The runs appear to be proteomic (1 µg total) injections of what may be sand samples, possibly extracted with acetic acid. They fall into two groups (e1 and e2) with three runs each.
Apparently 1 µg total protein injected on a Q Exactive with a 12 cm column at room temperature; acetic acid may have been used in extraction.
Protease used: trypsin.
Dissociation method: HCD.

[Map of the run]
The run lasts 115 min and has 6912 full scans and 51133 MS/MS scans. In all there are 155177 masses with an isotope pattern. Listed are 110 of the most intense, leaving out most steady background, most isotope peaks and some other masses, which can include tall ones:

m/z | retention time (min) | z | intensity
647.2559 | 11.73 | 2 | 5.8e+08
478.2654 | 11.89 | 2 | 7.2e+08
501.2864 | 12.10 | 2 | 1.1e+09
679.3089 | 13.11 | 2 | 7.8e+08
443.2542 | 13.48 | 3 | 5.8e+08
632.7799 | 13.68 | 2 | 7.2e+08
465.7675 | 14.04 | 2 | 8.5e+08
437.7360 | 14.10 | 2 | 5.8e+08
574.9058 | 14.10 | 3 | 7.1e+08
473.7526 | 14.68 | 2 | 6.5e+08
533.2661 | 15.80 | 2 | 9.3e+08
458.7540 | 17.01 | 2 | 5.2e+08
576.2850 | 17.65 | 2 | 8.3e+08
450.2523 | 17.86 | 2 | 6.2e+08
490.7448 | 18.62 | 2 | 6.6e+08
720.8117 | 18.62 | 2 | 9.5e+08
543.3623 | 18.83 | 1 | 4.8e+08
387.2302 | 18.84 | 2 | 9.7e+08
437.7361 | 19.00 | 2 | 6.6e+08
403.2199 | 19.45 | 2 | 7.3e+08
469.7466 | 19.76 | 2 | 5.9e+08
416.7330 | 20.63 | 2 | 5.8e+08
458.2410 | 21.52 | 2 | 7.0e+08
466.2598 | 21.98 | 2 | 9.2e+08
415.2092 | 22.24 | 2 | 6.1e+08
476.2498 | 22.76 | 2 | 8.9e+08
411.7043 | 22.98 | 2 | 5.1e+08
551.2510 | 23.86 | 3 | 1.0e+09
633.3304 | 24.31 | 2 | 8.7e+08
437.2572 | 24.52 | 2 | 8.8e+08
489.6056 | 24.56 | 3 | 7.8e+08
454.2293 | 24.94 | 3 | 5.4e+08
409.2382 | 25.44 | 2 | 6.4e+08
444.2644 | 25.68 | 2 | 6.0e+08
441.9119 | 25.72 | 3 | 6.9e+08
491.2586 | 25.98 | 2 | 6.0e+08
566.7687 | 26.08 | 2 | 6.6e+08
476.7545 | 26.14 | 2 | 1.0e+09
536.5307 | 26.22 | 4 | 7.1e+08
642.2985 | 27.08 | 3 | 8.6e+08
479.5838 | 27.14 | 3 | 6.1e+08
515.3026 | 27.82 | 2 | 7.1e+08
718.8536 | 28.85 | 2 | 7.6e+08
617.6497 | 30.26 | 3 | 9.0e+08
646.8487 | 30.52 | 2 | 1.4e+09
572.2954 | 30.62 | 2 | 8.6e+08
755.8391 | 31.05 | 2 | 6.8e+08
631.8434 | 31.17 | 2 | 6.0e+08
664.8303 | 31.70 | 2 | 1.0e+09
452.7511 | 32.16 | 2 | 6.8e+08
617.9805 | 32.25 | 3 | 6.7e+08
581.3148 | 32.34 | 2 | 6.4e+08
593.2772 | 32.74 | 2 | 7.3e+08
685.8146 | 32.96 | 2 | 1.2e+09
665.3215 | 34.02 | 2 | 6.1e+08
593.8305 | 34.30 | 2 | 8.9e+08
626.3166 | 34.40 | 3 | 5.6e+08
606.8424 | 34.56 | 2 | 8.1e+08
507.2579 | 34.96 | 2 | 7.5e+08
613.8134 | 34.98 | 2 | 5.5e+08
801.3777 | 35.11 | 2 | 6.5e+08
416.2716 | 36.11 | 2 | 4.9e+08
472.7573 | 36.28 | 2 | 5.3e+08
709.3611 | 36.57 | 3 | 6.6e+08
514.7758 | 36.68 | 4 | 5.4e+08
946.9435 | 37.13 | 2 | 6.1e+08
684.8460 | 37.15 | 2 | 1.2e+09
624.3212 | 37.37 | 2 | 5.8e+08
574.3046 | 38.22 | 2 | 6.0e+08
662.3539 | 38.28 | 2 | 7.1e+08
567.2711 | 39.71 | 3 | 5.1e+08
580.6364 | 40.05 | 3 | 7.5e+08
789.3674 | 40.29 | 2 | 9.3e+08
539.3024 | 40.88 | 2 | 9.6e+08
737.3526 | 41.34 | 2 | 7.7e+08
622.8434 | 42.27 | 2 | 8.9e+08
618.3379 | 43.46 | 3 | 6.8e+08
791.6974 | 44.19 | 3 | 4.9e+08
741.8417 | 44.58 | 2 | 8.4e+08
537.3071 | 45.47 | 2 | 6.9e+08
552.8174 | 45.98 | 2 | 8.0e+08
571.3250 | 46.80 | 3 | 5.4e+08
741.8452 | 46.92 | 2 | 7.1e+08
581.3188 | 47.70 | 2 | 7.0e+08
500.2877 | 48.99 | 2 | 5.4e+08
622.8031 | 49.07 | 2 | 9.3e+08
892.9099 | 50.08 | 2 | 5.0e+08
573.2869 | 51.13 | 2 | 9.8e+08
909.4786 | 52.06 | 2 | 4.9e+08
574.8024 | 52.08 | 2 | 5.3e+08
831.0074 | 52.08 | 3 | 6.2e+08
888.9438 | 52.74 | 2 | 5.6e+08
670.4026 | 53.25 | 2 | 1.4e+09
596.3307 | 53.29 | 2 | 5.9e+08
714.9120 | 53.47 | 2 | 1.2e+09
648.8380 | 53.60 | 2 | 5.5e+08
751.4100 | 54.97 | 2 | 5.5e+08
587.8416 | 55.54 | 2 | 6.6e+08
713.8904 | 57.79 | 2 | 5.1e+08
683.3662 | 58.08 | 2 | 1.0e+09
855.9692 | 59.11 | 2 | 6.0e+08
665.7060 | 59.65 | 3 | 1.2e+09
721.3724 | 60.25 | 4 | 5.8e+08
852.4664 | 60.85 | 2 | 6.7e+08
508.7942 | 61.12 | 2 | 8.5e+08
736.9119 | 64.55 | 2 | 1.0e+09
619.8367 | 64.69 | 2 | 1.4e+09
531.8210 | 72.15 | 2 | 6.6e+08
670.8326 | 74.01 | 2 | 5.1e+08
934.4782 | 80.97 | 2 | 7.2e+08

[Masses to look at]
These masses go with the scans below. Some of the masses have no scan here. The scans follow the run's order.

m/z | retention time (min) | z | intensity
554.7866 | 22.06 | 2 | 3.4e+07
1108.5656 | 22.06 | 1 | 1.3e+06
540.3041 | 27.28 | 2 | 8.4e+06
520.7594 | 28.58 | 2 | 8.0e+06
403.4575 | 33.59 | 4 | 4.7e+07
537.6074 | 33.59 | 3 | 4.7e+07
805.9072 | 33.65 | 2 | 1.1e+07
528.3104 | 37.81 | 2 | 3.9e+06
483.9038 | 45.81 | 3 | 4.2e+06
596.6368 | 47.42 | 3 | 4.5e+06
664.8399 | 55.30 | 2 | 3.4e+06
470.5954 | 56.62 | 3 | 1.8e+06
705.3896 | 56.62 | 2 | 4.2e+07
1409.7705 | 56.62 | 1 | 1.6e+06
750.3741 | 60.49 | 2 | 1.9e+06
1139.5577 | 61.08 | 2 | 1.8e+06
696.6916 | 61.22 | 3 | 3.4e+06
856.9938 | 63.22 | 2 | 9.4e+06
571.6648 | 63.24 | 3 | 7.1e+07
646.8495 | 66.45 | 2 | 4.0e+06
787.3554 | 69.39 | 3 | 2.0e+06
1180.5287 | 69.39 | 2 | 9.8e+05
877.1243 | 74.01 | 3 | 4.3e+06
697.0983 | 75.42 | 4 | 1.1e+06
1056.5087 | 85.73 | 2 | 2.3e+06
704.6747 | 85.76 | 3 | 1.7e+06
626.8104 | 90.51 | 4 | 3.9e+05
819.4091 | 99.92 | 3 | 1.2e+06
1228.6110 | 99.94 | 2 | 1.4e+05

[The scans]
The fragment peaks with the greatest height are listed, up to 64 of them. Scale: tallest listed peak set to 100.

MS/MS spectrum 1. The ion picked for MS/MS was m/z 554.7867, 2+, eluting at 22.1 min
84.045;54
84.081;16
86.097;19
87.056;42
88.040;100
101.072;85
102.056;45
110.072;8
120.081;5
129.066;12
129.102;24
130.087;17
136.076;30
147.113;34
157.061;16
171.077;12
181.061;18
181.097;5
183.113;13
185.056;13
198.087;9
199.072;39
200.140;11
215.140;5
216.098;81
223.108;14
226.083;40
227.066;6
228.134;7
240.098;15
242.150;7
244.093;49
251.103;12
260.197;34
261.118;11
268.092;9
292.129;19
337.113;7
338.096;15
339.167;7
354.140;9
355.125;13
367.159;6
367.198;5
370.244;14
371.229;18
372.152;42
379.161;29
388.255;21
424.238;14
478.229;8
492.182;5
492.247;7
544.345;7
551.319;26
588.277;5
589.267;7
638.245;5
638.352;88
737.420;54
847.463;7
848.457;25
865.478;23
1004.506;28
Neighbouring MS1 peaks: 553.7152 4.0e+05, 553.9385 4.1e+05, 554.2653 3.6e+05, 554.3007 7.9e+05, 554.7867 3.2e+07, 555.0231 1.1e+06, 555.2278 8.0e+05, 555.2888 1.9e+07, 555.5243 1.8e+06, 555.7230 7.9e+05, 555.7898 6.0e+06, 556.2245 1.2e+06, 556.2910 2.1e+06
Ion assignments: y5 at 638.352, immonium Q at 101.072, a2 at 216.098, immonium E-18 at 84.045, y6 at 737.420, b2 at 244.093, immonium E at 102.056, a1 at 87.056, b3 at 372.152, b2-18 at 226.083, y1 at 147.113, y2 at 260.197, immonium Y at 136.076, SYQ internal at 379.161, y4 at 551.319, y7-17 at 848.457, y1-18 at 129.102, y7 at 865.478, y3 at 388.255, YQ internal at 292.129, immonium L/I at 86.097, y3-17 at 371.229, y1-17 at 130.087, immonium K-17 at 84.081, SY-28 internal at 223.108, y3-18 at 370.244, y7-18^2 at 424.238, b3-17 at 355.125, SY internal at 251.103, QV-28 internal at 200.140, b3-18 at 354.140, QVSY internal at 478.229, y7-18 at 847.463, QL internal at 242.150, QV internal at 228.134, SYQL internal at 492.247, b2-17 at 227.066
Hits:
* NEQVSYQLK - 99%

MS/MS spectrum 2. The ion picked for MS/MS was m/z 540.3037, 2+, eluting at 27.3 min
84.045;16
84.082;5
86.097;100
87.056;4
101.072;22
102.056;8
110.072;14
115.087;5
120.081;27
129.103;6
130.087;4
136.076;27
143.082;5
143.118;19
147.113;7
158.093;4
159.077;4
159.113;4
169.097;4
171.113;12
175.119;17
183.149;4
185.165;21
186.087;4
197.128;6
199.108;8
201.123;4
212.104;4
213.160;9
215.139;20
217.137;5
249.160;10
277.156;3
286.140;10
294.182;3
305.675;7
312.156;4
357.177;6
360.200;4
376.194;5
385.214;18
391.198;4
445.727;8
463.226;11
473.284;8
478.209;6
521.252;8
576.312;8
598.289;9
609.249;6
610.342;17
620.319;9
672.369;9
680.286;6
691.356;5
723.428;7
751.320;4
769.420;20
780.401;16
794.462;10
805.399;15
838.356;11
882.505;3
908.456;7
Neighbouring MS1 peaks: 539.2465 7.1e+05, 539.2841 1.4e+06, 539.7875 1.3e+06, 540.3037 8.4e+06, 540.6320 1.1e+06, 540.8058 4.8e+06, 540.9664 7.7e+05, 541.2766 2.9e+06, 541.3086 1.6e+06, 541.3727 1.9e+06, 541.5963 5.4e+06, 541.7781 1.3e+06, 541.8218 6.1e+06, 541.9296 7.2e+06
Ion assignments: immonium L/I at 86.097, y1 at 175.119, y5 at 610.342, immonium H at 110.072, b3 at 286.140, y7 at 794.462, y4 at 473.284, y6 at 723.428, y5^2 at 305.675, b4 at 357.177, y1-17 at 158.093, immonium N at 87.056, y3 at 360.200
Hits:
* GDIALHLNAR - 99%

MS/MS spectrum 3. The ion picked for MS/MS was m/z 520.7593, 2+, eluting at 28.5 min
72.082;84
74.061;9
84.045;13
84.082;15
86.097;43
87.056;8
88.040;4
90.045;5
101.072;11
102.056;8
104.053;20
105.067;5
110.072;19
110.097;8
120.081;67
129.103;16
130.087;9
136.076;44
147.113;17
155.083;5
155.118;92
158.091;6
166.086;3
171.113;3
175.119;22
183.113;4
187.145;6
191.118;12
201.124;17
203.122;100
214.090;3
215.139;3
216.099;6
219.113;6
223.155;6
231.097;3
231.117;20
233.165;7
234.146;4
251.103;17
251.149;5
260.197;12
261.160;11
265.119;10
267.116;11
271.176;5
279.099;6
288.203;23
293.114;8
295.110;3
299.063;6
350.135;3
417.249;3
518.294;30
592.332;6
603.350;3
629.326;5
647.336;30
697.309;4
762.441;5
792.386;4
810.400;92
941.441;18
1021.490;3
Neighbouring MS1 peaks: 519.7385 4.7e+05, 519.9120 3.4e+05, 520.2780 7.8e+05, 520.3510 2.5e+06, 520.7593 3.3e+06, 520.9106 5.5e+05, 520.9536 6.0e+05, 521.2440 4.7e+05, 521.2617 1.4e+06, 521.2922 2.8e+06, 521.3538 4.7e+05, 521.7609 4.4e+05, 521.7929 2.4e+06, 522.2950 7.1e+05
Ion assignments: a2 at 203.122, y6 at 810.400, immonium V at 72.082, immonium Y at 136.076, immonium L/I at 86.097, y5 at 647.336, y4 at 518.294, y2 at 288.203, y1 at 175.119, immonium M at 104.053, b2 at 231.117, y7 at 941.441, immonium E-18 at 84.045, MY-28 internal at 267.116, YE-28 internal at 265.119, immonium T at 74.061, immonium E at 102.056, YE internal at 293.114, y1-17 at 158.091, y2-17 at 271.176, y5-18 at 629.326, y6-18 at 792.386, MY internal at 295.110, ET internal at 231.097, y3 at 417.249
Hits:
* VMYETELR - 99%

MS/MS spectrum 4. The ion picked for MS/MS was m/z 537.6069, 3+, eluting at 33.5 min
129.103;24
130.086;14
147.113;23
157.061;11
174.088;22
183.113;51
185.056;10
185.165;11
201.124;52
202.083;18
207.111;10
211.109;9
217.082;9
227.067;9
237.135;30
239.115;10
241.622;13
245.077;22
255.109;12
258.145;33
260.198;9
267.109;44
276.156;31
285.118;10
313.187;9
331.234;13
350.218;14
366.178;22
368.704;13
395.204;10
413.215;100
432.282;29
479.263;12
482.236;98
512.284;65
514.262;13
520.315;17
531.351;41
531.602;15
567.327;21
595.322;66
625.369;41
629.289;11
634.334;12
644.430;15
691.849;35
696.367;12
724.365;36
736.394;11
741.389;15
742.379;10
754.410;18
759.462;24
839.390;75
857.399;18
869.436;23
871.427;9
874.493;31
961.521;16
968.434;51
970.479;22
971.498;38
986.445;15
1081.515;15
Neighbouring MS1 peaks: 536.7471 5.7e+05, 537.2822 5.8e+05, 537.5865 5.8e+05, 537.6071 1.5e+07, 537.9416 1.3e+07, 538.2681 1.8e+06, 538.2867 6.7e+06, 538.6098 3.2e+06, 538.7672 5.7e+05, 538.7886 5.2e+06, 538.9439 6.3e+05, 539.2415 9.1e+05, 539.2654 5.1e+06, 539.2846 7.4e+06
Ion assignments: y3 at 413.215, b4-18 at 482.236, b7-18 at 839.390, b5-18 at 595.322, y4 at 512.284, a2 at 201.124, b8-18 at 968.434, HE internal at 267.109, y5 at 625.369, b6-18 at 724.365, y11^2 at 691.849, y2-18 at 258.145, y2 at 276.156, VH internal at 237.135, y1-18 at 129.103, y1 at 147.113, y7 at 869.436, VHE internal at 366.178, ED internal at 245.077, y6 at 754.410, b7 at 857.399, b8 at 986.445, precursor-18^3 at 531.602, y12^2 at 741.389, b9-18 at 1081.515, y1-17 at 130.086, LVH internal at 350.218, b4-18^2 at 241.622, y6-18^2 at 368.704, DRLE internal at 514.262, ELVH internal at 479.263, y10^2 at 634.334, y6-18 at 736.394, b6 at 742.379, y3-18 at 395.204, y3^2 at 207.111, HE-28 internal at 239.115, ED-28 internal at 217.082, y5^2 at 313.187, ED-18 internal at 227.067, b2-18 at 211.109
Hits:
* EVDRLEDELVHEK - 99%
Probably mixed in: NSDDIVTALK, charge 2, m/z 538.29; its peaks: b2 at 202.083, y2 at 260.198, y3 at 331.234, y4 at 432.282, y5 at 531.351, y6 at 644.430, y7 at 759.462, y8 at 874.493, y9 at 961.521

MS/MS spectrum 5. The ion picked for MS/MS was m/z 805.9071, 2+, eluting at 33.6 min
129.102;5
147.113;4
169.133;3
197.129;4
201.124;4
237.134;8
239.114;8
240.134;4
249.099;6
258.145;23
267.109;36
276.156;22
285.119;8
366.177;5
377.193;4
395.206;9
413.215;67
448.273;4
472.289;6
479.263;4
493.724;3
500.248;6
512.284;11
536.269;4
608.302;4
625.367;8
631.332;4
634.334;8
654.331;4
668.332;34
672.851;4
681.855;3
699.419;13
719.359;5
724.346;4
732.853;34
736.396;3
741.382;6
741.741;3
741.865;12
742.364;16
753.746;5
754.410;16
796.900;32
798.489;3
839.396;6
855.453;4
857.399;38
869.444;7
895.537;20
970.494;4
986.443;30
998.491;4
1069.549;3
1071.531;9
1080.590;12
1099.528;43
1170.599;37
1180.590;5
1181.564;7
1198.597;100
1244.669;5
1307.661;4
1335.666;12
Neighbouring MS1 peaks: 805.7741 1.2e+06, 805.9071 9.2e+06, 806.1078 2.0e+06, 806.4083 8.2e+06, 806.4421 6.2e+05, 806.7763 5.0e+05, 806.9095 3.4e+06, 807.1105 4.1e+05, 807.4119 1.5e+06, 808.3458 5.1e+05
Same neutral mass as scan 4, at another charge and at about the same time. Shared peaks include scan 4's y2, y3, y4, y5, y6, y7, y10^2 and y12^2.
Ion assignments: b10 at 1198.597, y3 at 413.215, b9 at 1099.528, b7 at 857.399, a10 at 1170.599, HE internal at 267.109, b11^2 at 668.332, b12^2 at 732.853, precursor-18^2 at 796.900, b8 at 986.443, y2-18 at 258.145, y2 at 276.156, y6 at 754.410, b11 at 1335.666, y4 at 512.284, y3-18 at 395.206, a9 at 1071.531, HE-28 internal at 239.114, y5 at 625.367, y10^2 at 634.334, VH internal at 237.134, b10-17 at 1181.564, y7 at 869.444, b4 at 500.248, HE-18 internal at 249.099, y12^2 at 741.382, b7-18 at 839.396, VHE internal at 366.177, y1-18 at 129.102, b10-18 at 1180.590, y1 at 147.113, a2 at 201.124, a11 at 1307.661, b12-17^2 at 724.346, ELVH internal at 479.263, b8^2 at 493.724, y6-18 at 736.396
Hits:
* EVDRLEDELVHEK - 99%

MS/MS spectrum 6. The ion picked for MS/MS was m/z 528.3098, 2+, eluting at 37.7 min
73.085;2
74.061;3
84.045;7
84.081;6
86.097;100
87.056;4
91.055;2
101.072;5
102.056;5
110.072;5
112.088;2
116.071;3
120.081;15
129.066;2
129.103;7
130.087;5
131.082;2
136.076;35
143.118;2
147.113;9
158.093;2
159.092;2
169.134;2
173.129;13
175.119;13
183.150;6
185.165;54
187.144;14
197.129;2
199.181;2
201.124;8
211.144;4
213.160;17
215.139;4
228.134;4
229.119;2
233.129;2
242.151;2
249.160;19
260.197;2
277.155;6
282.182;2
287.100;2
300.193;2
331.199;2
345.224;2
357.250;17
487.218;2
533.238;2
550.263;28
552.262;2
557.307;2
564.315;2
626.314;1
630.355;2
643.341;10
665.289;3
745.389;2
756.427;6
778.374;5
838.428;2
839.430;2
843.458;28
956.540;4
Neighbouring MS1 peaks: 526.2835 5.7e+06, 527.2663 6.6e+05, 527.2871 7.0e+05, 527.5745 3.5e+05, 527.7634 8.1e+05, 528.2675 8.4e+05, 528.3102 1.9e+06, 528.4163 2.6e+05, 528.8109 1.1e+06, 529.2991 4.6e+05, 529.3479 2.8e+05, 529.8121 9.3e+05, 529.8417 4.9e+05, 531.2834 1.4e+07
Ion assignments: immonium L/I at 86.097, a2 at 185.165, y8 at 843.458, y3 at 357.250, b2 at 213.160, LS-28 internal at 173.129, y6 at 643.341, y1 at 147.113, LS internal at 201.124, y1-18 at 129.103, PI-28 internal at 183.150, immonium K-17 at 84.081, y7 at 756.427, y1-17 at 130.087, PI internal at 211.144, immonium N at 87.056, y9 at 956.540, b3-18 at 282.182, LD internal at 229.119, b3 at 300.193, DGN internal at 287.100, y2 at 260.197, y6-17 at 626.314
Hits:
* VLSLDGNPIK - 99%

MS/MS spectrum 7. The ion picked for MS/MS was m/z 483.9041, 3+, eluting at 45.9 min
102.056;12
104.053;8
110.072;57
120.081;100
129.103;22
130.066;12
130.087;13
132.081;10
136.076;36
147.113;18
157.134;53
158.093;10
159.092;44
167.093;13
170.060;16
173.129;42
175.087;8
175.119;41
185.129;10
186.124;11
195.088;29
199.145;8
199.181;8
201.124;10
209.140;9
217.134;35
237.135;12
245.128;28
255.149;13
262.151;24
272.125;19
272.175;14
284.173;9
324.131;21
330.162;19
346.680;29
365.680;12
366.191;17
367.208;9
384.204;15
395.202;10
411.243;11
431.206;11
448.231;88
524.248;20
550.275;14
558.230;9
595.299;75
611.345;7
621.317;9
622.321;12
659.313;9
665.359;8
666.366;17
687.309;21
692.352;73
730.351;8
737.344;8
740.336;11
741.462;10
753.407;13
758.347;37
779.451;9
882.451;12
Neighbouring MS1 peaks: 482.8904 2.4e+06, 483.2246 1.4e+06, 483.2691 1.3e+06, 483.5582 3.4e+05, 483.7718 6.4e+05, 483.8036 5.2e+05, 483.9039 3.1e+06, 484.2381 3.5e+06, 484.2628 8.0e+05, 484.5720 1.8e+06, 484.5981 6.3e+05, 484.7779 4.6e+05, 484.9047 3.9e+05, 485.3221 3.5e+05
Ion assignments: immonium F at 120.081, y3 at 448.231, y4 at 595.299, y5 at 692.352, immonium H at 110.072, immonium W at 159.092, a2 at 173.129, y1 at 175.119, b7 at 758.347, immonium Y at 136.076, GH internal at 195.088, y5^2 at 346.680, y2-17 at 245.128, y2 at 262.151, GHE internal at 324.131, b6 at 687.309, b5 at 524.248, GH-28 internal at 167.093, immonium E at 102.056, y3-17 at 431.206, b7-18 at 740.336, b4 at 395.202, y1-17 at 158.093, b2 at 201.124, a4 at 367.208, a6 at 659.313, a7 at 730.351
Hits:
* SLGHEYAPFWSR - 99%

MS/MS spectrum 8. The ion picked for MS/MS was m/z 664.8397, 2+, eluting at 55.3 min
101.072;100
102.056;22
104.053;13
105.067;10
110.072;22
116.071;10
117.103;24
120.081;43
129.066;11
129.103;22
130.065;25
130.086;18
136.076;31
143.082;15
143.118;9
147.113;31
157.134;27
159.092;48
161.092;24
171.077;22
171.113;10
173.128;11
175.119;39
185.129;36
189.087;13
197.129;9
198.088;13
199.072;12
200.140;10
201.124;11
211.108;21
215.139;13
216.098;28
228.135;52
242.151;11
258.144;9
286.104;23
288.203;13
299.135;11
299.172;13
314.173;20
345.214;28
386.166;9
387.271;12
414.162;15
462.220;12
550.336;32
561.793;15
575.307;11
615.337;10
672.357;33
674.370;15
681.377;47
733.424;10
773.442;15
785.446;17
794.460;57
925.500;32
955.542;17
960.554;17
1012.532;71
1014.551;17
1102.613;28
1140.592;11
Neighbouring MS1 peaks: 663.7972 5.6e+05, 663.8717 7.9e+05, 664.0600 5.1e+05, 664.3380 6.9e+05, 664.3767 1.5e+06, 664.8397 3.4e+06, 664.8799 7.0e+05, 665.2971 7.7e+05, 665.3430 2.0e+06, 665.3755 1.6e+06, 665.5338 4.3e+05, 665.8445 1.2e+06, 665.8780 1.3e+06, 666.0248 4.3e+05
Ion assignments: immonium Q at 101.072, y8 at 1012.532, y6 at 794.460, y5 at 681.377, y1 at 175.119, y4 at 550.336, y7 at 925.500, immonium Y at 136.076, a2 at 161.092, b2-18 at 171.077, y9-18^2 at 561.793, y2 at 288.203, b2 at 189.087, immonium M at 104.053, y3 at 387.271, y9 at 1140.592, b3-18 at 299.135, b4-18 at 386.166
Hits:
* TSQSMLMYVIR - 99%
Probably mixed in: LAELQVVLDAEK, charge 2, m/z 664.38; its peaks: y1 at 147.113, b2 at 185.129, b3 at 314.173, y4 at 462.220, y5 at 575.307, y6 at 674.370, y7 at 773.442

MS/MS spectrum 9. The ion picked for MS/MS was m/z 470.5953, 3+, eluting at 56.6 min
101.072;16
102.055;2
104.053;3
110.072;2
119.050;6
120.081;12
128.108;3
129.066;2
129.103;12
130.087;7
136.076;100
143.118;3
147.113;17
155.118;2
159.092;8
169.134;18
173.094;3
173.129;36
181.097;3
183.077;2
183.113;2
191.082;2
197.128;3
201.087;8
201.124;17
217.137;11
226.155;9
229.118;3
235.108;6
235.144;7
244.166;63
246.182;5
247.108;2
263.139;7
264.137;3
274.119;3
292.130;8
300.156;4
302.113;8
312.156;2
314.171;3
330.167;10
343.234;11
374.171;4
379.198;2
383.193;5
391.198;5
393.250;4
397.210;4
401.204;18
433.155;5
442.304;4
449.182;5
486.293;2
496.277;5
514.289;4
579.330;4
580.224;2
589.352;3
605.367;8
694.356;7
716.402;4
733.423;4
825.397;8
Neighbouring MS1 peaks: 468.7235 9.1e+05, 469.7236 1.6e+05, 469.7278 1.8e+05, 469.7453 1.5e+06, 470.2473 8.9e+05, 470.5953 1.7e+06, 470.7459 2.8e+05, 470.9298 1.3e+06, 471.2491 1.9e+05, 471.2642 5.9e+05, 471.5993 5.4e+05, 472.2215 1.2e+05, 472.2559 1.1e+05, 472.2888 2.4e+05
Ion assignments: immonium Y at 136.076, y2 at 244.166, a2 at 173.129, VP-28 internal at 169.134, b4 at 401.204, b2 at 201.124, y1 at 147.113, immonium Q at 101.072, y1-18 at 129.103, y3 at 343.234, b3 at 330.167, y2-18 at 226.155, EA internal at 201.087, y5 at 605.367, YQ internal at 292.130, YV-28 internal at 235.144, YV internal at 263.139, y1-17 at 130.087, b5-18 at 496.277, b4-18 at 383.193, QYV internal at 391.198, y4 at 442.304, y6-17 at 716.402, b5 at 514.289, y6 at 733.423, VEA internal at 300.156, VP internal at 197.128, EAL internal at 314.171, EA-28 internal at 173.094, YQ-28 internal at 264.137, VE internal at 229.118, immonium E at 102.055, b2-18 at 183.113, b3-18 at 312.156, a5 at 486.293, EA-18 internal at 183.077
Hits:
* TVEALYQYVVPK - 99%

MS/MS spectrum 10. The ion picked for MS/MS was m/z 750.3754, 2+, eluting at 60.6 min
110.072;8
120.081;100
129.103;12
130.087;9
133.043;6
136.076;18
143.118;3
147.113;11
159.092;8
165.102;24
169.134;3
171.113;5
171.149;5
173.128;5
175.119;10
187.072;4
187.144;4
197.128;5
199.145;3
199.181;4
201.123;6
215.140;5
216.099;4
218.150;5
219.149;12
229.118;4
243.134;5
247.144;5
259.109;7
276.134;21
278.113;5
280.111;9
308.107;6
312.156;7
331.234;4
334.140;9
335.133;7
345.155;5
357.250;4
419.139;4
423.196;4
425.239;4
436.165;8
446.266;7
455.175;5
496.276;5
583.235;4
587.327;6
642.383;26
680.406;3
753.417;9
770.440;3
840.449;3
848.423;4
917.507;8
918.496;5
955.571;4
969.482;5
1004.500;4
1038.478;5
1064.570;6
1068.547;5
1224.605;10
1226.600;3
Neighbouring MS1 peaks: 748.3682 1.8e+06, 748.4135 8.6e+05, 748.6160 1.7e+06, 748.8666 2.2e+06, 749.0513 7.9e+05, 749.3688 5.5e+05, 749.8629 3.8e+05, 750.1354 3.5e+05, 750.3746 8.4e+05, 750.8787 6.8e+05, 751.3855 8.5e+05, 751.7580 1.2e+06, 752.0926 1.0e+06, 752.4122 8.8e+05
Ion assignments: immonium F at 120.081, y6 at 642.383, b2 at 276.134, y1-18 at 129.103, y1 at 147.113, y10 at 1224.605, y1-17 at 130.087, y7-17 at 753.417, C[Carbamidomethyl]F-28 internal at 280.111, b3 at 436.165, y8 at 917.507, PVD internal at 312.156, b2-17 at 259.109, immonium C(cam) at 133.043, C[Carbamidomethyl]F internal at 308.107, y9 at 1064.570, y2-17 at 201.123, PVDLA internal at 496.276, y2 at 218.150, PV internal at 197.128, C[Carbamidomethyl]FF internal at 455.175, y3 at 331.234, DL internal at 229.118, PVDL internal at 425.239, b4 at 583.235, b3-17 at 419.139, PV-28 internal at 169.134, y7 at 770.440
Hits:
* FQC[Carbamidomethyl]FFQPVDLAK - 99%

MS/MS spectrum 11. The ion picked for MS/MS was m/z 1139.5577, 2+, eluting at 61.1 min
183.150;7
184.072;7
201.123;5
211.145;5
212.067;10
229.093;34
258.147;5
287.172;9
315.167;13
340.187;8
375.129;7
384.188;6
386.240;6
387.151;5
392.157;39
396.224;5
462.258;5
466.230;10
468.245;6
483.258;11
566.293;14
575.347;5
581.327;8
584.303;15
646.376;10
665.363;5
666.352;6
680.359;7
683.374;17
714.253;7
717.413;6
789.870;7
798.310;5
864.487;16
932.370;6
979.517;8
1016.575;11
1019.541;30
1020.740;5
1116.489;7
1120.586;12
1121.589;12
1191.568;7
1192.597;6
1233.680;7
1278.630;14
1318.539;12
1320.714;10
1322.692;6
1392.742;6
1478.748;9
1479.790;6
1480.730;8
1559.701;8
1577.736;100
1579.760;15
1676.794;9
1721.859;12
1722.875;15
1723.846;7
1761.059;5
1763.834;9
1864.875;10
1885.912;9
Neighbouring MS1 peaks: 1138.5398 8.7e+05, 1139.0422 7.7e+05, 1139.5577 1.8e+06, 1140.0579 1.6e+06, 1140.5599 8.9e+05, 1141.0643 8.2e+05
Ion assignments: y15 at 1577.736, b8-18 at 683.374, y8 at 864.487, b7-18 at 584.303, y12 at 1278.630, b4 at 315.167, y18 at 1864.875, y6 at 646.376, a4 at 287.172, y17 at 1763.834, y16 at 1676.794, b20-18 at 1885.912, y9 at 979.517, y15-18 at 1559.701, y11 at 1191.568, y7 at 717.413, TGV internal at 258.147, y5 at 575.347, y4 at 462.258, b5-18 at 396.224, PSDS internal at 387.151
Hits:
* GTGVVTSVPSDSPDDFAALSDLK - 99%

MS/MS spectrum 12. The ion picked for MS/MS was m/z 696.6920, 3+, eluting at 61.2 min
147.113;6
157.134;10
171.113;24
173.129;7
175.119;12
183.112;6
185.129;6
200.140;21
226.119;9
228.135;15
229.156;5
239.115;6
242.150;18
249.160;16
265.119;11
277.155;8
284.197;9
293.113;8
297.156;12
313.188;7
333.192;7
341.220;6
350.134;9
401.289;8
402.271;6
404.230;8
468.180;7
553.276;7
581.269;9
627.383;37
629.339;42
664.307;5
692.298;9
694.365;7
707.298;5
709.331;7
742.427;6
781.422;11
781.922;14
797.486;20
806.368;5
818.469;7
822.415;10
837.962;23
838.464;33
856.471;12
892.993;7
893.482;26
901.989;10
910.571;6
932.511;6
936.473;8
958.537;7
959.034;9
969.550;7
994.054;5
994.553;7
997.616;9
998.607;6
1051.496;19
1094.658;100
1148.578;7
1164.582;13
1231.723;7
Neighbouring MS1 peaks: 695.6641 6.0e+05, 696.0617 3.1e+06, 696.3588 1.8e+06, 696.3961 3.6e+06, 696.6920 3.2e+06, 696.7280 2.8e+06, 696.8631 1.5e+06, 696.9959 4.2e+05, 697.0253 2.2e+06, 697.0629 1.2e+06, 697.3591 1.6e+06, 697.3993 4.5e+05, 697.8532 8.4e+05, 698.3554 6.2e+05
Ion assignments: y5 at 629.339, a2 at 249.160, y7 at 856.471, y3 at 404.230, b2 at 277.155, y8 at 969.550, y2 at 333.192, y6 at 742.427, y1 at 147.113, b7 at 806.368, b6 at 707.298
Hits:
* YLNSDNVQNALNIPQAWK - 99%
Probably mixed in: VAIQLNDTHPSIGIPELIR, charge 3, m/z 696.06; its peaks: b2 at 171.113, y1 at 175.119, b3 at 284.197, y3 at 401.289, y5 at 627.383, y7 at 797.486, y8 at 910.571, y10 at 1094.658, y11 at 1231.723

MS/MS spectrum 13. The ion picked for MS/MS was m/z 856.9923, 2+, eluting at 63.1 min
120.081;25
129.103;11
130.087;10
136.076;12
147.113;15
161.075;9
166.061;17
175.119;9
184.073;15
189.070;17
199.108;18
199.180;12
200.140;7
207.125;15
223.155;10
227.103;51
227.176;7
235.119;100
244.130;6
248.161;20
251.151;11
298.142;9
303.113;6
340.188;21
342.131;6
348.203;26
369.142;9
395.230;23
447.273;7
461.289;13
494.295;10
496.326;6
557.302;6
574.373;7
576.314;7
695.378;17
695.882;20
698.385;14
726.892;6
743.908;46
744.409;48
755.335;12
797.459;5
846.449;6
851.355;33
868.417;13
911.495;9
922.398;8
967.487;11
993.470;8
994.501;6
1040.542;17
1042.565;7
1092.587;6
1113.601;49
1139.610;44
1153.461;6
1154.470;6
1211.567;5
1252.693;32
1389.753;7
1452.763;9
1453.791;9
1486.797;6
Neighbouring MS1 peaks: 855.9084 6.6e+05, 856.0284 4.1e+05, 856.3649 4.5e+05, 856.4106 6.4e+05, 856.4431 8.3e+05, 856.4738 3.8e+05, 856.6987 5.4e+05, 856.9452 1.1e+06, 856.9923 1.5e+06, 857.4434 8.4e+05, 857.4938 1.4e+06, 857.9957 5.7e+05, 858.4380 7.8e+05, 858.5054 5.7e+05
Ion assignments: y13^2 13C at 744.409, y13^2 at 743.908, y10 at 1139.610, y11 at 1252.693, LPH internal at 348.203, immonium F at 120.081, y3 at 395.230, y2 at 248.161, y12^2 13C at 695.882, y9 at 1040.542, y12^2 at 695.378, y1 at 147.113, y6 at 698.385, b4 at 461.289, a2 at 199.180, y1-18 at 129.103, y4 at 494.295, y1-17 at 130.087, y8 at 911.495, y12 at 1389.753, b2 at 227.176, PHIV internal at 447.273, PHIVE internal at 576.314, b5 at 574.373, y13 at 1486.797, y7 at 797.459
Hits:
* LLPHIVENVGFVFTK - 99%

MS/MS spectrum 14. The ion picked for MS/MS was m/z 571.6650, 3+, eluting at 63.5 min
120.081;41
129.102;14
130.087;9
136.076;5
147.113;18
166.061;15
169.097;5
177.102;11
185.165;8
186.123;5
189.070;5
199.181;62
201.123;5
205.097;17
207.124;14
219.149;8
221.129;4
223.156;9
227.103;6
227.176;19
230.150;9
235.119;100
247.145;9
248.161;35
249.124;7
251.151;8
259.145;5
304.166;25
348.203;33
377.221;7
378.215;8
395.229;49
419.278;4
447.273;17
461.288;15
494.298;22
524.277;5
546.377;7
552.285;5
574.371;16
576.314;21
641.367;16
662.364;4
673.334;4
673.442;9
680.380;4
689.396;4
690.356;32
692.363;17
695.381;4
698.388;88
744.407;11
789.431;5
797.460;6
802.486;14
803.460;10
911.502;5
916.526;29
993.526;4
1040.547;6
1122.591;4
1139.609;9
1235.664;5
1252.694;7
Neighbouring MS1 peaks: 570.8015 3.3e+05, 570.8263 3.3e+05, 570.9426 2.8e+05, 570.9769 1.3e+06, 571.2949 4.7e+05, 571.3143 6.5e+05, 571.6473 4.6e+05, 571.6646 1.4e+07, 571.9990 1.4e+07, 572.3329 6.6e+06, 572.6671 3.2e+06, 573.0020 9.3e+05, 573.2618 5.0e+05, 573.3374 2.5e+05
The same neutral mass as scan 13, at another charge and at about the same time. Recurring here: scan 13's y4, y6, y7, y8, y9, y10, y11 and y12^2.
Ion assignments: PH internal at 235.119, y6 at 698.388, a2 at 199.181, y3 at 395.229, immonium F at 120.081, y2 at 248.161, LPH internal at 348.203, PHIVEN internal at 690.356, b8 at 916.526, VGF internal at 304.166, y4 at 494.298, PHIVE internal at 576.314, b2 at 227.176, y1 at 147.113, PHIV internal at 447.273, GF internal at 205.097, b5 at 574.371, y5 at 641.367, b4 at 461.288, b7 at 802.486, PH-28 internal at 207.124, y1-18 at 129.102, GF-28 internal at 177.102, b6 at 673.442, HI-28 internal at 223.156, y2-18 at 230.150, y1-17 at 130.087, y10 at 1139.609, FV internal at 247.145, HI internal at 251.151, FV-28 internal at 219.149, FT internal at 249.124, y11 at 1252.694, a5 at 546.377, y3-18 at 377.221, y7 at 797.460, y9 at 1040.547, y11-17 at 1235.664, y8 at 911.502, y6-18 at 680.380, FT-28 internal at 221.129, y10-17 at 1122.591, y12^2 at 695.381
Hits:
* LLPHIVENVGFVFTK - 99%

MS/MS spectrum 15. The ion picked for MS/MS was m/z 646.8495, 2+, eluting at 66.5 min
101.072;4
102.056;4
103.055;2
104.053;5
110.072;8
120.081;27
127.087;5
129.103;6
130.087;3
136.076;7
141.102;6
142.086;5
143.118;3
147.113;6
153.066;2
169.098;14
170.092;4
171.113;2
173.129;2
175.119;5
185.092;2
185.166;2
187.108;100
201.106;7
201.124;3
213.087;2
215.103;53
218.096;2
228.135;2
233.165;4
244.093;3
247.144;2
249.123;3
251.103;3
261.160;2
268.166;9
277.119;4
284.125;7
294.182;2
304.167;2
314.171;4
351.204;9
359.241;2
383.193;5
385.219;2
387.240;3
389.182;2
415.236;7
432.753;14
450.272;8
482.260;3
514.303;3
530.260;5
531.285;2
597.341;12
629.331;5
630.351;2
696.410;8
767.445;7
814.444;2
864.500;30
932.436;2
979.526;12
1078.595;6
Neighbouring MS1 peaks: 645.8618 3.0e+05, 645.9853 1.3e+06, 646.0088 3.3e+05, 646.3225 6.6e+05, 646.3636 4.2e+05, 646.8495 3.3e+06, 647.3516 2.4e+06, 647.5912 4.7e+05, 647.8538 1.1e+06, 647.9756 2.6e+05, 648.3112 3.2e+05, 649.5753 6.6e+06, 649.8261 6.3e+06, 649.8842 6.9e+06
Ion assignments: a2 at 187.108, b2 at 215.103, y8 at 864.500, immonium F at 120.081, y8^2 at 432.753, PA internal at 169.098, y5 at 597.341, y9 at 979.526, PAV internal at 268.166, y3 at 351.204, y4 at 450.272, y6 at 696.410, y7 at 767.445, PAVF internal at 415.236, DPA internal at 284.125, y1-18 at 129.103, y1 at 147.113, y10 at 1078.595, PA-28 internal at 141.102, VDPA internal at 383.193, b3 at 314.171, y1-17 at 130.087, AV-28 internal at 143.118, PAVFV internal at 514.303, DP internal at 213.087, VF internal at 247.144, y2 at 294.182, FVG internal at 304.167, y10-17^2 at 531.285, AV internal at 171.113, DP-28 internal at 185.092
Hits:
* DVVDPAVFVGFK - 99%

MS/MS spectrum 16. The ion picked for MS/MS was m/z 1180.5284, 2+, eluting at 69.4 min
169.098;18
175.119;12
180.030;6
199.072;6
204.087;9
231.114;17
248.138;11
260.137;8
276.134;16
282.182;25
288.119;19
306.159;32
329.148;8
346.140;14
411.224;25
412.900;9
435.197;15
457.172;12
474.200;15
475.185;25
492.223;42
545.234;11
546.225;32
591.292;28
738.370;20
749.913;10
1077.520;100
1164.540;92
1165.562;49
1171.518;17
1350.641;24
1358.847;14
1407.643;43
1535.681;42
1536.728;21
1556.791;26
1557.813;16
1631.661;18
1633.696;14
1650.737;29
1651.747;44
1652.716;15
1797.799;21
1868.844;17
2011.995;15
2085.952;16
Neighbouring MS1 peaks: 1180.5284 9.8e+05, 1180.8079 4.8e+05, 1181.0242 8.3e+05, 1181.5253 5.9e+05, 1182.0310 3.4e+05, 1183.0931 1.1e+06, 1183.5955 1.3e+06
Ion assignments: y9 at 1077.520, y10 at 1164.540, y14 13C at 1651.747, y12 at 1407.643, y4 at 492.223, y13 at 1535.681, y2 at 306.159, b5-17 at 546.225, y14 at 1650.737, y5 at 591.292, b4-17 at 475.185, y11 at 1350.641, y15 at 1797.799, y6 at 738.370, SEA internal at 288.119, b16 at 1868.844, precursor-18^2 at 1171.518, b2 at 276.134, y3 at 435.197, b4-18 at 474.200, b3-17 at 346.140, y14-17 at 1633.696, y1 at 175.119, a2 at 248.138, b5-18 at 545.234
Hits:
* QFSEAFDQGWSPNQFVGEMR - 99%

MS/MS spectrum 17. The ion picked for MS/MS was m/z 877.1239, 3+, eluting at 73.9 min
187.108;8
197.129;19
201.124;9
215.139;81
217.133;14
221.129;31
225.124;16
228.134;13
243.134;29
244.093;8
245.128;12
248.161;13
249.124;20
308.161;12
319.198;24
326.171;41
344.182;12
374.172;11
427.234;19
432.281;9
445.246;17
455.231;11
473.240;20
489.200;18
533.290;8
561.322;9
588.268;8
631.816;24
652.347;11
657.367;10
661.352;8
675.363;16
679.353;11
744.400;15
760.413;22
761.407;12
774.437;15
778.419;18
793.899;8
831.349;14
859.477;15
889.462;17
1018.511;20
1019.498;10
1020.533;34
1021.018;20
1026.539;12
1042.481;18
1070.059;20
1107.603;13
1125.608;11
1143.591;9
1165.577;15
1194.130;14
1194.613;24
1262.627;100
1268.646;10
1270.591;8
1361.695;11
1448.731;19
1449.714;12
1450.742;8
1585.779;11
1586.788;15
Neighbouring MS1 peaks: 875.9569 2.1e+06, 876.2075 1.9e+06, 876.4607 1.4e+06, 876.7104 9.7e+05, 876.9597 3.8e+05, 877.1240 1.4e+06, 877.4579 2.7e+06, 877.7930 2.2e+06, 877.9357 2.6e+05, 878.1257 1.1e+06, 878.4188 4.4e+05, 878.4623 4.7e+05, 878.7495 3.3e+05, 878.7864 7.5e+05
Ion assignments: y11 at 1262.627, a2 at 215.139, b3-18 at 326.171, y18^2 at 1020.533, TF-28 internal at 221.129, b2 at 243.134, y3 at 319.198, y11^2 at 631.816, TF internal at 249.124, b4-18 at 473.240, y9 at 1018.511, y19^2 at 1070.059, y13 at 1448.731, VP internal at 197.129, PFED internal at 489.200, y8 at 889.462, b2-18 at 225.124, y6 at 675.363, y14 13C at 1586.788, y7 at 774.437, y10 at 1165.577, y21^2 at 1194.130, PF-28 internal at 217.133, NL internal at 228.134, y2 at 248.161, PF internal at 245.128, b3 at 344.182, y14 at 1585.779, PFE internal at 374.172, y12 at 1361.695, y6-18 at 657.367, y20^2 at 1143.591, y4 at 432.281, y5 at 561.322, NE internal at 244.093, SV internal at 187.108, PFEDV internal at 588.268
Hits:
* ELTFVNLNLHSVPFEDVNEIATK - 99%

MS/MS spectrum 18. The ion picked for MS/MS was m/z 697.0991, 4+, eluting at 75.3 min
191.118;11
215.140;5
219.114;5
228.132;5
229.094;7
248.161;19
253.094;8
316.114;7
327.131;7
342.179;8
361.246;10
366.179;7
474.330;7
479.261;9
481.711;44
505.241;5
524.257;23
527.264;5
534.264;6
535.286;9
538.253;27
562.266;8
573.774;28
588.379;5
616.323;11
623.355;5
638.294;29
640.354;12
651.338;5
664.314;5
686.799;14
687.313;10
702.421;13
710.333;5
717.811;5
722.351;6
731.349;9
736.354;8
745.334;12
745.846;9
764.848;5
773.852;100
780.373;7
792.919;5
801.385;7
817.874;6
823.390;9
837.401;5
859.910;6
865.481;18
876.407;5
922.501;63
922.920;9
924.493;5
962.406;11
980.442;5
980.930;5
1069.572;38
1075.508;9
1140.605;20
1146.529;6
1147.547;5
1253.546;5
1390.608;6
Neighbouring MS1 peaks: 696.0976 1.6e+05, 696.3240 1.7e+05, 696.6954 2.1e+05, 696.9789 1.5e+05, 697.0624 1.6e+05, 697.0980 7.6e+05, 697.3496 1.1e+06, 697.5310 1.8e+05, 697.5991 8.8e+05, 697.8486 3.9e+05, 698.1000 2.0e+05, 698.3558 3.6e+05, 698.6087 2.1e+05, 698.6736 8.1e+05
Ion assignments: b14^2 at 773.852, y8 at 922.501, b8^2 at 481.711, y9 at 1069.572, b11^2 at 638.294, b10^2 at 573.774, b9^2 at 538.253, y10 at 1140.605, y2 at 248.161, y7 at 865.481, b12-18^2 at 686.799, y6 at 702.421, b13^2 at 745.334, b5 at 616.323, AF-28 internal at 191.118, y3 at 361.246, y9^2 at 535.286, b9 at 1075.508, b4 at 479.261, b15^2 at 823.390, NNL internal at 342.179, b2 at 253.094, b3 at 366.179, y4 at 474.330, NN internal at 229.094, AED internal at 316.114, b12 at 1390.608, b10 at 1146.529, b14-18^2 at 764.848, y5 at 588.379, YNNL internal at 505.241, IT internal at 215.140, AF internal at 219.114
Hits:
* HDILHAC[Carbamidomethyl]DIAEDVGVAFGYNNLITK - 99%

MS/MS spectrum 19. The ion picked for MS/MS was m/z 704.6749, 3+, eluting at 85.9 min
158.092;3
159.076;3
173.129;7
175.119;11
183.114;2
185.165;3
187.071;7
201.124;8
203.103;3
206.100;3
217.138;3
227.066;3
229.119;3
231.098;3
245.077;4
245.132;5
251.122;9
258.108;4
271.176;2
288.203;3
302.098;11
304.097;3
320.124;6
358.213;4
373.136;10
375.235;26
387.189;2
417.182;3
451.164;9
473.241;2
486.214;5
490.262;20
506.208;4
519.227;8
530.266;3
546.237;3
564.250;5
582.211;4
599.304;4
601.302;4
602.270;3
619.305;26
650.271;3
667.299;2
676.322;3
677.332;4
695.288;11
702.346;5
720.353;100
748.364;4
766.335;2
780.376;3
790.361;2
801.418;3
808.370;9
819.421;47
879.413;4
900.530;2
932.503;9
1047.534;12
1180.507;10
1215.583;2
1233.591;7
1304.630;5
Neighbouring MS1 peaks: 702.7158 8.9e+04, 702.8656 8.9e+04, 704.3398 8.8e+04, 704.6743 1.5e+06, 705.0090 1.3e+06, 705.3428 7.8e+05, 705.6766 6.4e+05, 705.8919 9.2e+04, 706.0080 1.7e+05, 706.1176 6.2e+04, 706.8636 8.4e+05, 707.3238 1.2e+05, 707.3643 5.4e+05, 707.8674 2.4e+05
Ion assignments: y6 at 720.353, y7 at 819.421, y5 at 619.305, y3 at 375.235, y4 at 490.262, y9 at 1047.534, y1 at 175.119, GED internal at 302.098, b6 at 695.288, AGED internal at 373.136, b11 at 1180.507, b4 at 451.164, y8 at 932.503, a2 at 251.122, b7 at 808.370, VT internal at 201.124, GE internal at 187.071, y11 at 1233.591, VT-28 internal at 173.129, FGD internal at 320.124, y12 at 1304.630, ML internal at 245.132, y6-18 at 702.346, b8 at 879.413, AGE internal at 258.108, y5-18 at 601.302, y3-17 at 358.213, b5 at 582.211, ED internal at 245.077, a7 at 780.376, ED-18 internal at 227.066, GDML internal at 417.182, DL internal at 229.119, TE-28 internal at 203.103, ML-28 internal at 217.138, GDM internal at 304.097, y2 at 288.203, TE internal at 231.098, y7-18 at 801.418, y1-17 at 158.092, GE-28 internal at 159.076, y4-17 at 473.241, VT-18 internal at 183.114, y2-17 at 271.176, a6 at 667.299, b7-18 at 790.361, y11-18 at 1215.583
Hits:
* MFGDMLLAGEDLVTEDSLR - 99%

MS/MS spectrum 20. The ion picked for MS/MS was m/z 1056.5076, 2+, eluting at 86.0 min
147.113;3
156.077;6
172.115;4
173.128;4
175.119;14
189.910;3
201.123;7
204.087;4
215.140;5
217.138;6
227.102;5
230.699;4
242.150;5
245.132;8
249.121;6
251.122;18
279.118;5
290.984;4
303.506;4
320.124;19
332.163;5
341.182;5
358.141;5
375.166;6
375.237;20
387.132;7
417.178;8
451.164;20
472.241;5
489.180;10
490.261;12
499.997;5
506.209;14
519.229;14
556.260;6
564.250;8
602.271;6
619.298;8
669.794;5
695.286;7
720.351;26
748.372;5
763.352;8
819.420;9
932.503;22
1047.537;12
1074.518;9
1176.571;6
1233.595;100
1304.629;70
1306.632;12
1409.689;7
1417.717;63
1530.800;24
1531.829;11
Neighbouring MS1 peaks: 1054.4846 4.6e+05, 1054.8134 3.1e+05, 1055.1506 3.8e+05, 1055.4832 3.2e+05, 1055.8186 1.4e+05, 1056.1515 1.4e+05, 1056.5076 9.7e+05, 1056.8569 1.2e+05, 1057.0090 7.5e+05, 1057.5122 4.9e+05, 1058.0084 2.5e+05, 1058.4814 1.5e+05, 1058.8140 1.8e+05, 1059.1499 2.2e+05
The same neutral mass as scan 19, in a different charge state and at about the same time. Recurring here: scan 19's y4, y5, y6, y7, y8, y9, y11 and y12.
Ion assignments: y11 at 1233.595, y12 at 1304.629, y13 at 1417.717, y6 at 720.351, y14 at 1530.800, y8 at 932.503, b4 at 451.164, y3 at 375.237, FGD internal at 320.124, a2 at 251.122, y1 at 175.119, y9 at 1047.537, y4 at 490.261, y7 at 819.420, y5 at 619.298, GDML internal at 417.178, ML internal at 245.132, b6 at 695.286, VT internal at 201.123, ML-28 internal at 217.138, y10 at 1176.571, y5-17 at 602.271, b2 at 279.118, LAG internal at 242.150, VT-28 internal at 173.128
Hits:
* MFGDMLLAGEDLVTEDSLR - 99%

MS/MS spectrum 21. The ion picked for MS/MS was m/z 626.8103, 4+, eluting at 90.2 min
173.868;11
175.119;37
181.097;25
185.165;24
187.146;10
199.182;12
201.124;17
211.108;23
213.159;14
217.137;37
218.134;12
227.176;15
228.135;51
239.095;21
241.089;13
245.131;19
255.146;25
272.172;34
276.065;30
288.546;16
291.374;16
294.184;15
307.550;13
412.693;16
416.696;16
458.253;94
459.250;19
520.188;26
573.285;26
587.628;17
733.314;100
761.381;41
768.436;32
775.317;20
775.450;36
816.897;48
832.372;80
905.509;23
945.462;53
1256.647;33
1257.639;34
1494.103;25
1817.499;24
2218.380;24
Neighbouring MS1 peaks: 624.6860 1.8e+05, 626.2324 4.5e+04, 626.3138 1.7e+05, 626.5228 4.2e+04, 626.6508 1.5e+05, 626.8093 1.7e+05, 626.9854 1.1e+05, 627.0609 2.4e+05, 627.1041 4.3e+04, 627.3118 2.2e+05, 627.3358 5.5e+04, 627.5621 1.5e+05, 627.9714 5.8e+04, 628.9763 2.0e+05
Ion assignments: y5 at 733.314, y3 at 458.253, y6 at 832.372, y7 at 945.462, a2 at 217.137, y1 at 175.119, y2 at 272.172, y10 at 1256.647, DC[Carbamidomethyl] internal at 276.065, y4 at 573.285, b4 at 520.188, y2-17 at 255.146, LV-28 internal at 185.165, b7 at 775.317, b2 at 245.131, SL internal at 201.124, y6^2 at 416.696, IL internal at 227.176, LV internal at 213.159, IL-28 internal at 199.182
Hits:
* IMDC[Carbamidomethyl]PASLVFNPTILVC[Carbamidomethyl]DWPR - 99%

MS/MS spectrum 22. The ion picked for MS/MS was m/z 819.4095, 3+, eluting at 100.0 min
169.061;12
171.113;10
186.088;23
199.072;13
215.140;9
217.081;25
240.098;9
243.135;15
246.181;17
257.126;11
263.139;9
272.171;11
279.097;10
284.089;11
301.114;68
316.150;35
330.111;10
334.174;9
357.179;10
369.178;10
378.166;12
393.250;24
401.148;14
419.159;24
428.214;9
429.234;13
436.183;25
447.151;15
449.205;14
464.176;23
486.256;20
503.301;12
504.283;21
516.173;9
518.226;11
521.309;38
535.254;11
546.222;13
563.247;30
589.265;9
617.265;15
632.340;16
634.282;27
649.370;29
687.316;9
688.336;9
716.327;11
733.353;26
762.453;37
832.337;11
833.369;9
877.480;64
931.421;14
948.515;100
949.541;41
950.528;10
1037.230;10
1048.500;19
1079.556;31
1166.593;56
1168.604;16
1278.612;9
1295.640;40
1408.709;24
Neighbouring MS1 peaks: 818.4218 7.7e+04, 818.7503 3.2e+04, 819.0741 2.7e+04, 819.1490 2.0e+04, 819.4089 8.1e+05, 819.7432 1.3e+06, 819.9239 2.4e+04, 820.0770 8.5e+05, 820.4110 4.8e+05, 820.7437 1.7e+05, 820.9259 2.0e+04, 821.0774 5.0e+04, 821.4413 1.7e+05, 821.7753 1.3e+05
Ion assignments: y8 at 948.515, b3 at 301.114, y7 at 877.480, y10 at 1166.593, y11 at 1295.640, y4 at 521.309, y6 at 762.453, VSE internal at 316.150, y9 at 1079.556, b5 at 563.247, y5 at 649.370, b6 at 634.282, b7 at 733.353, a4 at 436.183, SE internal at 217.081, y12 at 1408.709, ESMA internal at 419.159, y3 at 393.250, b4 at 464.176, b2 at 186.088, y4-17 at 504.283, b10 at 1048.500, y2 at 246.181, y5-17 at 632.340, IE internal at 243.135, b4-17 at 447.151, b9-18 at 931.421, DYVA internal at 449.205, SE-18 internal at 199.072, b5-17 at 546.222, SEVI internal at 429.234, b2-17 at 169.061, y4-18 at 503.301, DYV internal at 378.166, a5 at 535.254, QQ internal at 257.126, b3-17 at 284.089, b7-17 at 716.327, VA internal at 171.113, DY internal at 279.097, DLQ internal at 357.179, y11-17 at 1278.612, ADLQ internal at 428.214, IE-28 internal at 215.140, YV internal at 263.139, YVA internal at 334.174
Hits:
* ANDYVAVSEVIESMADLQQFVK - 99%

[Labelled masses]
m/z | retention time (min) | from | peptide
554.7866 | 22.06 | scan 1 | NEQVSYQLK
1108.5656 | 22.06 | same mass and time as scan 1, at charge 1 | NEQVSYQLK
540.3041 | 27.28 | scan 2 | GDIALHLNAR
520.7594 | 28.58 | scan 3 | VMYETELR
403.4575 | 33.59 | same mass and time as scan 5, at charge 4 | EVDRLEDELVHEK
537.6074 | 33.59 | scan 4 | EVDRLEDELVHEK
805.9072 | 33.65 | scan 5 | EVDRLEDELVHEK
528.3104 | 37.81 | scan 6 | VLSLDGNPIK
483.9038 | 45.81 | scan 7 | SLGHEYAPFWSR
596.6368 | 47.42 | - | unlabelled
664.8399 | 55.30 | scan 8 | TSQSMLMYVIR
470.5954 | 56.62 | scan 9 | TVEALYQYVVPK
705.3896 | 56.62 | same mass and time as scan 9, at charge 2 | TVEALYQYVVPK
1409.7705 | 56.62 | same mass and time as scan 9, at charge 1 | TVEALYQYVVPK
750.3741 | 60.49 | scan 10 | FQC[Carbamidomethyl]FFQPVDLAK
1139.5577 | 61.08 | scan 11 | GTGVVTSVPSDSPDDFAALSDLK
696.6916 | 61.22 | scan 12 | YLNSDNVQNALNIPQAWK
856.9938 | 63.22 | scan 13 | LLPHIVENVGFVFTK
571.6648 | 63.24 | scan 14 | LLPHIVENVGFVFTK
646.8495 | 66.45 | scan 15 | DVVDPAVFVGFK
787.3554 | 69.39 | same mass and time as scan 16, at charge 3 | QFSEAFDQGWSPNQFVGEMR
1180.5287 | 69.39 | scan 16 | QFSEAFDQGWSPNQFVGEMR
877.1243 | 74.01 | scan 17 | ELTFVNLNLHSVPFEDVNEIATK
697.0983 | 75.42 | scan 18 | HDILHAC[Carbamidomethyl]DIAEDVGVAFGYNNLITK
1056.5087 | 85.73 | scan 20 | MFGDMLLAGEDLVTEDSLR
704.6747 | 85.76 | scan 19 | MFGDMLLAGEDLVTEDSLR
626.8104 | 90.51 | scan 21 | IMDC[Carbamidomethyl]PASLVFNPTILVC[Carbamidomethyl]DWPR
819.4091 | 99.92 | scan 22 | ANDYVAVSEVIESMADLQQFVK
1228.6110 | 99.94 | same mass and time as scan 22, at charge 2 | ANDYVAVSEVIESMADLQQFVK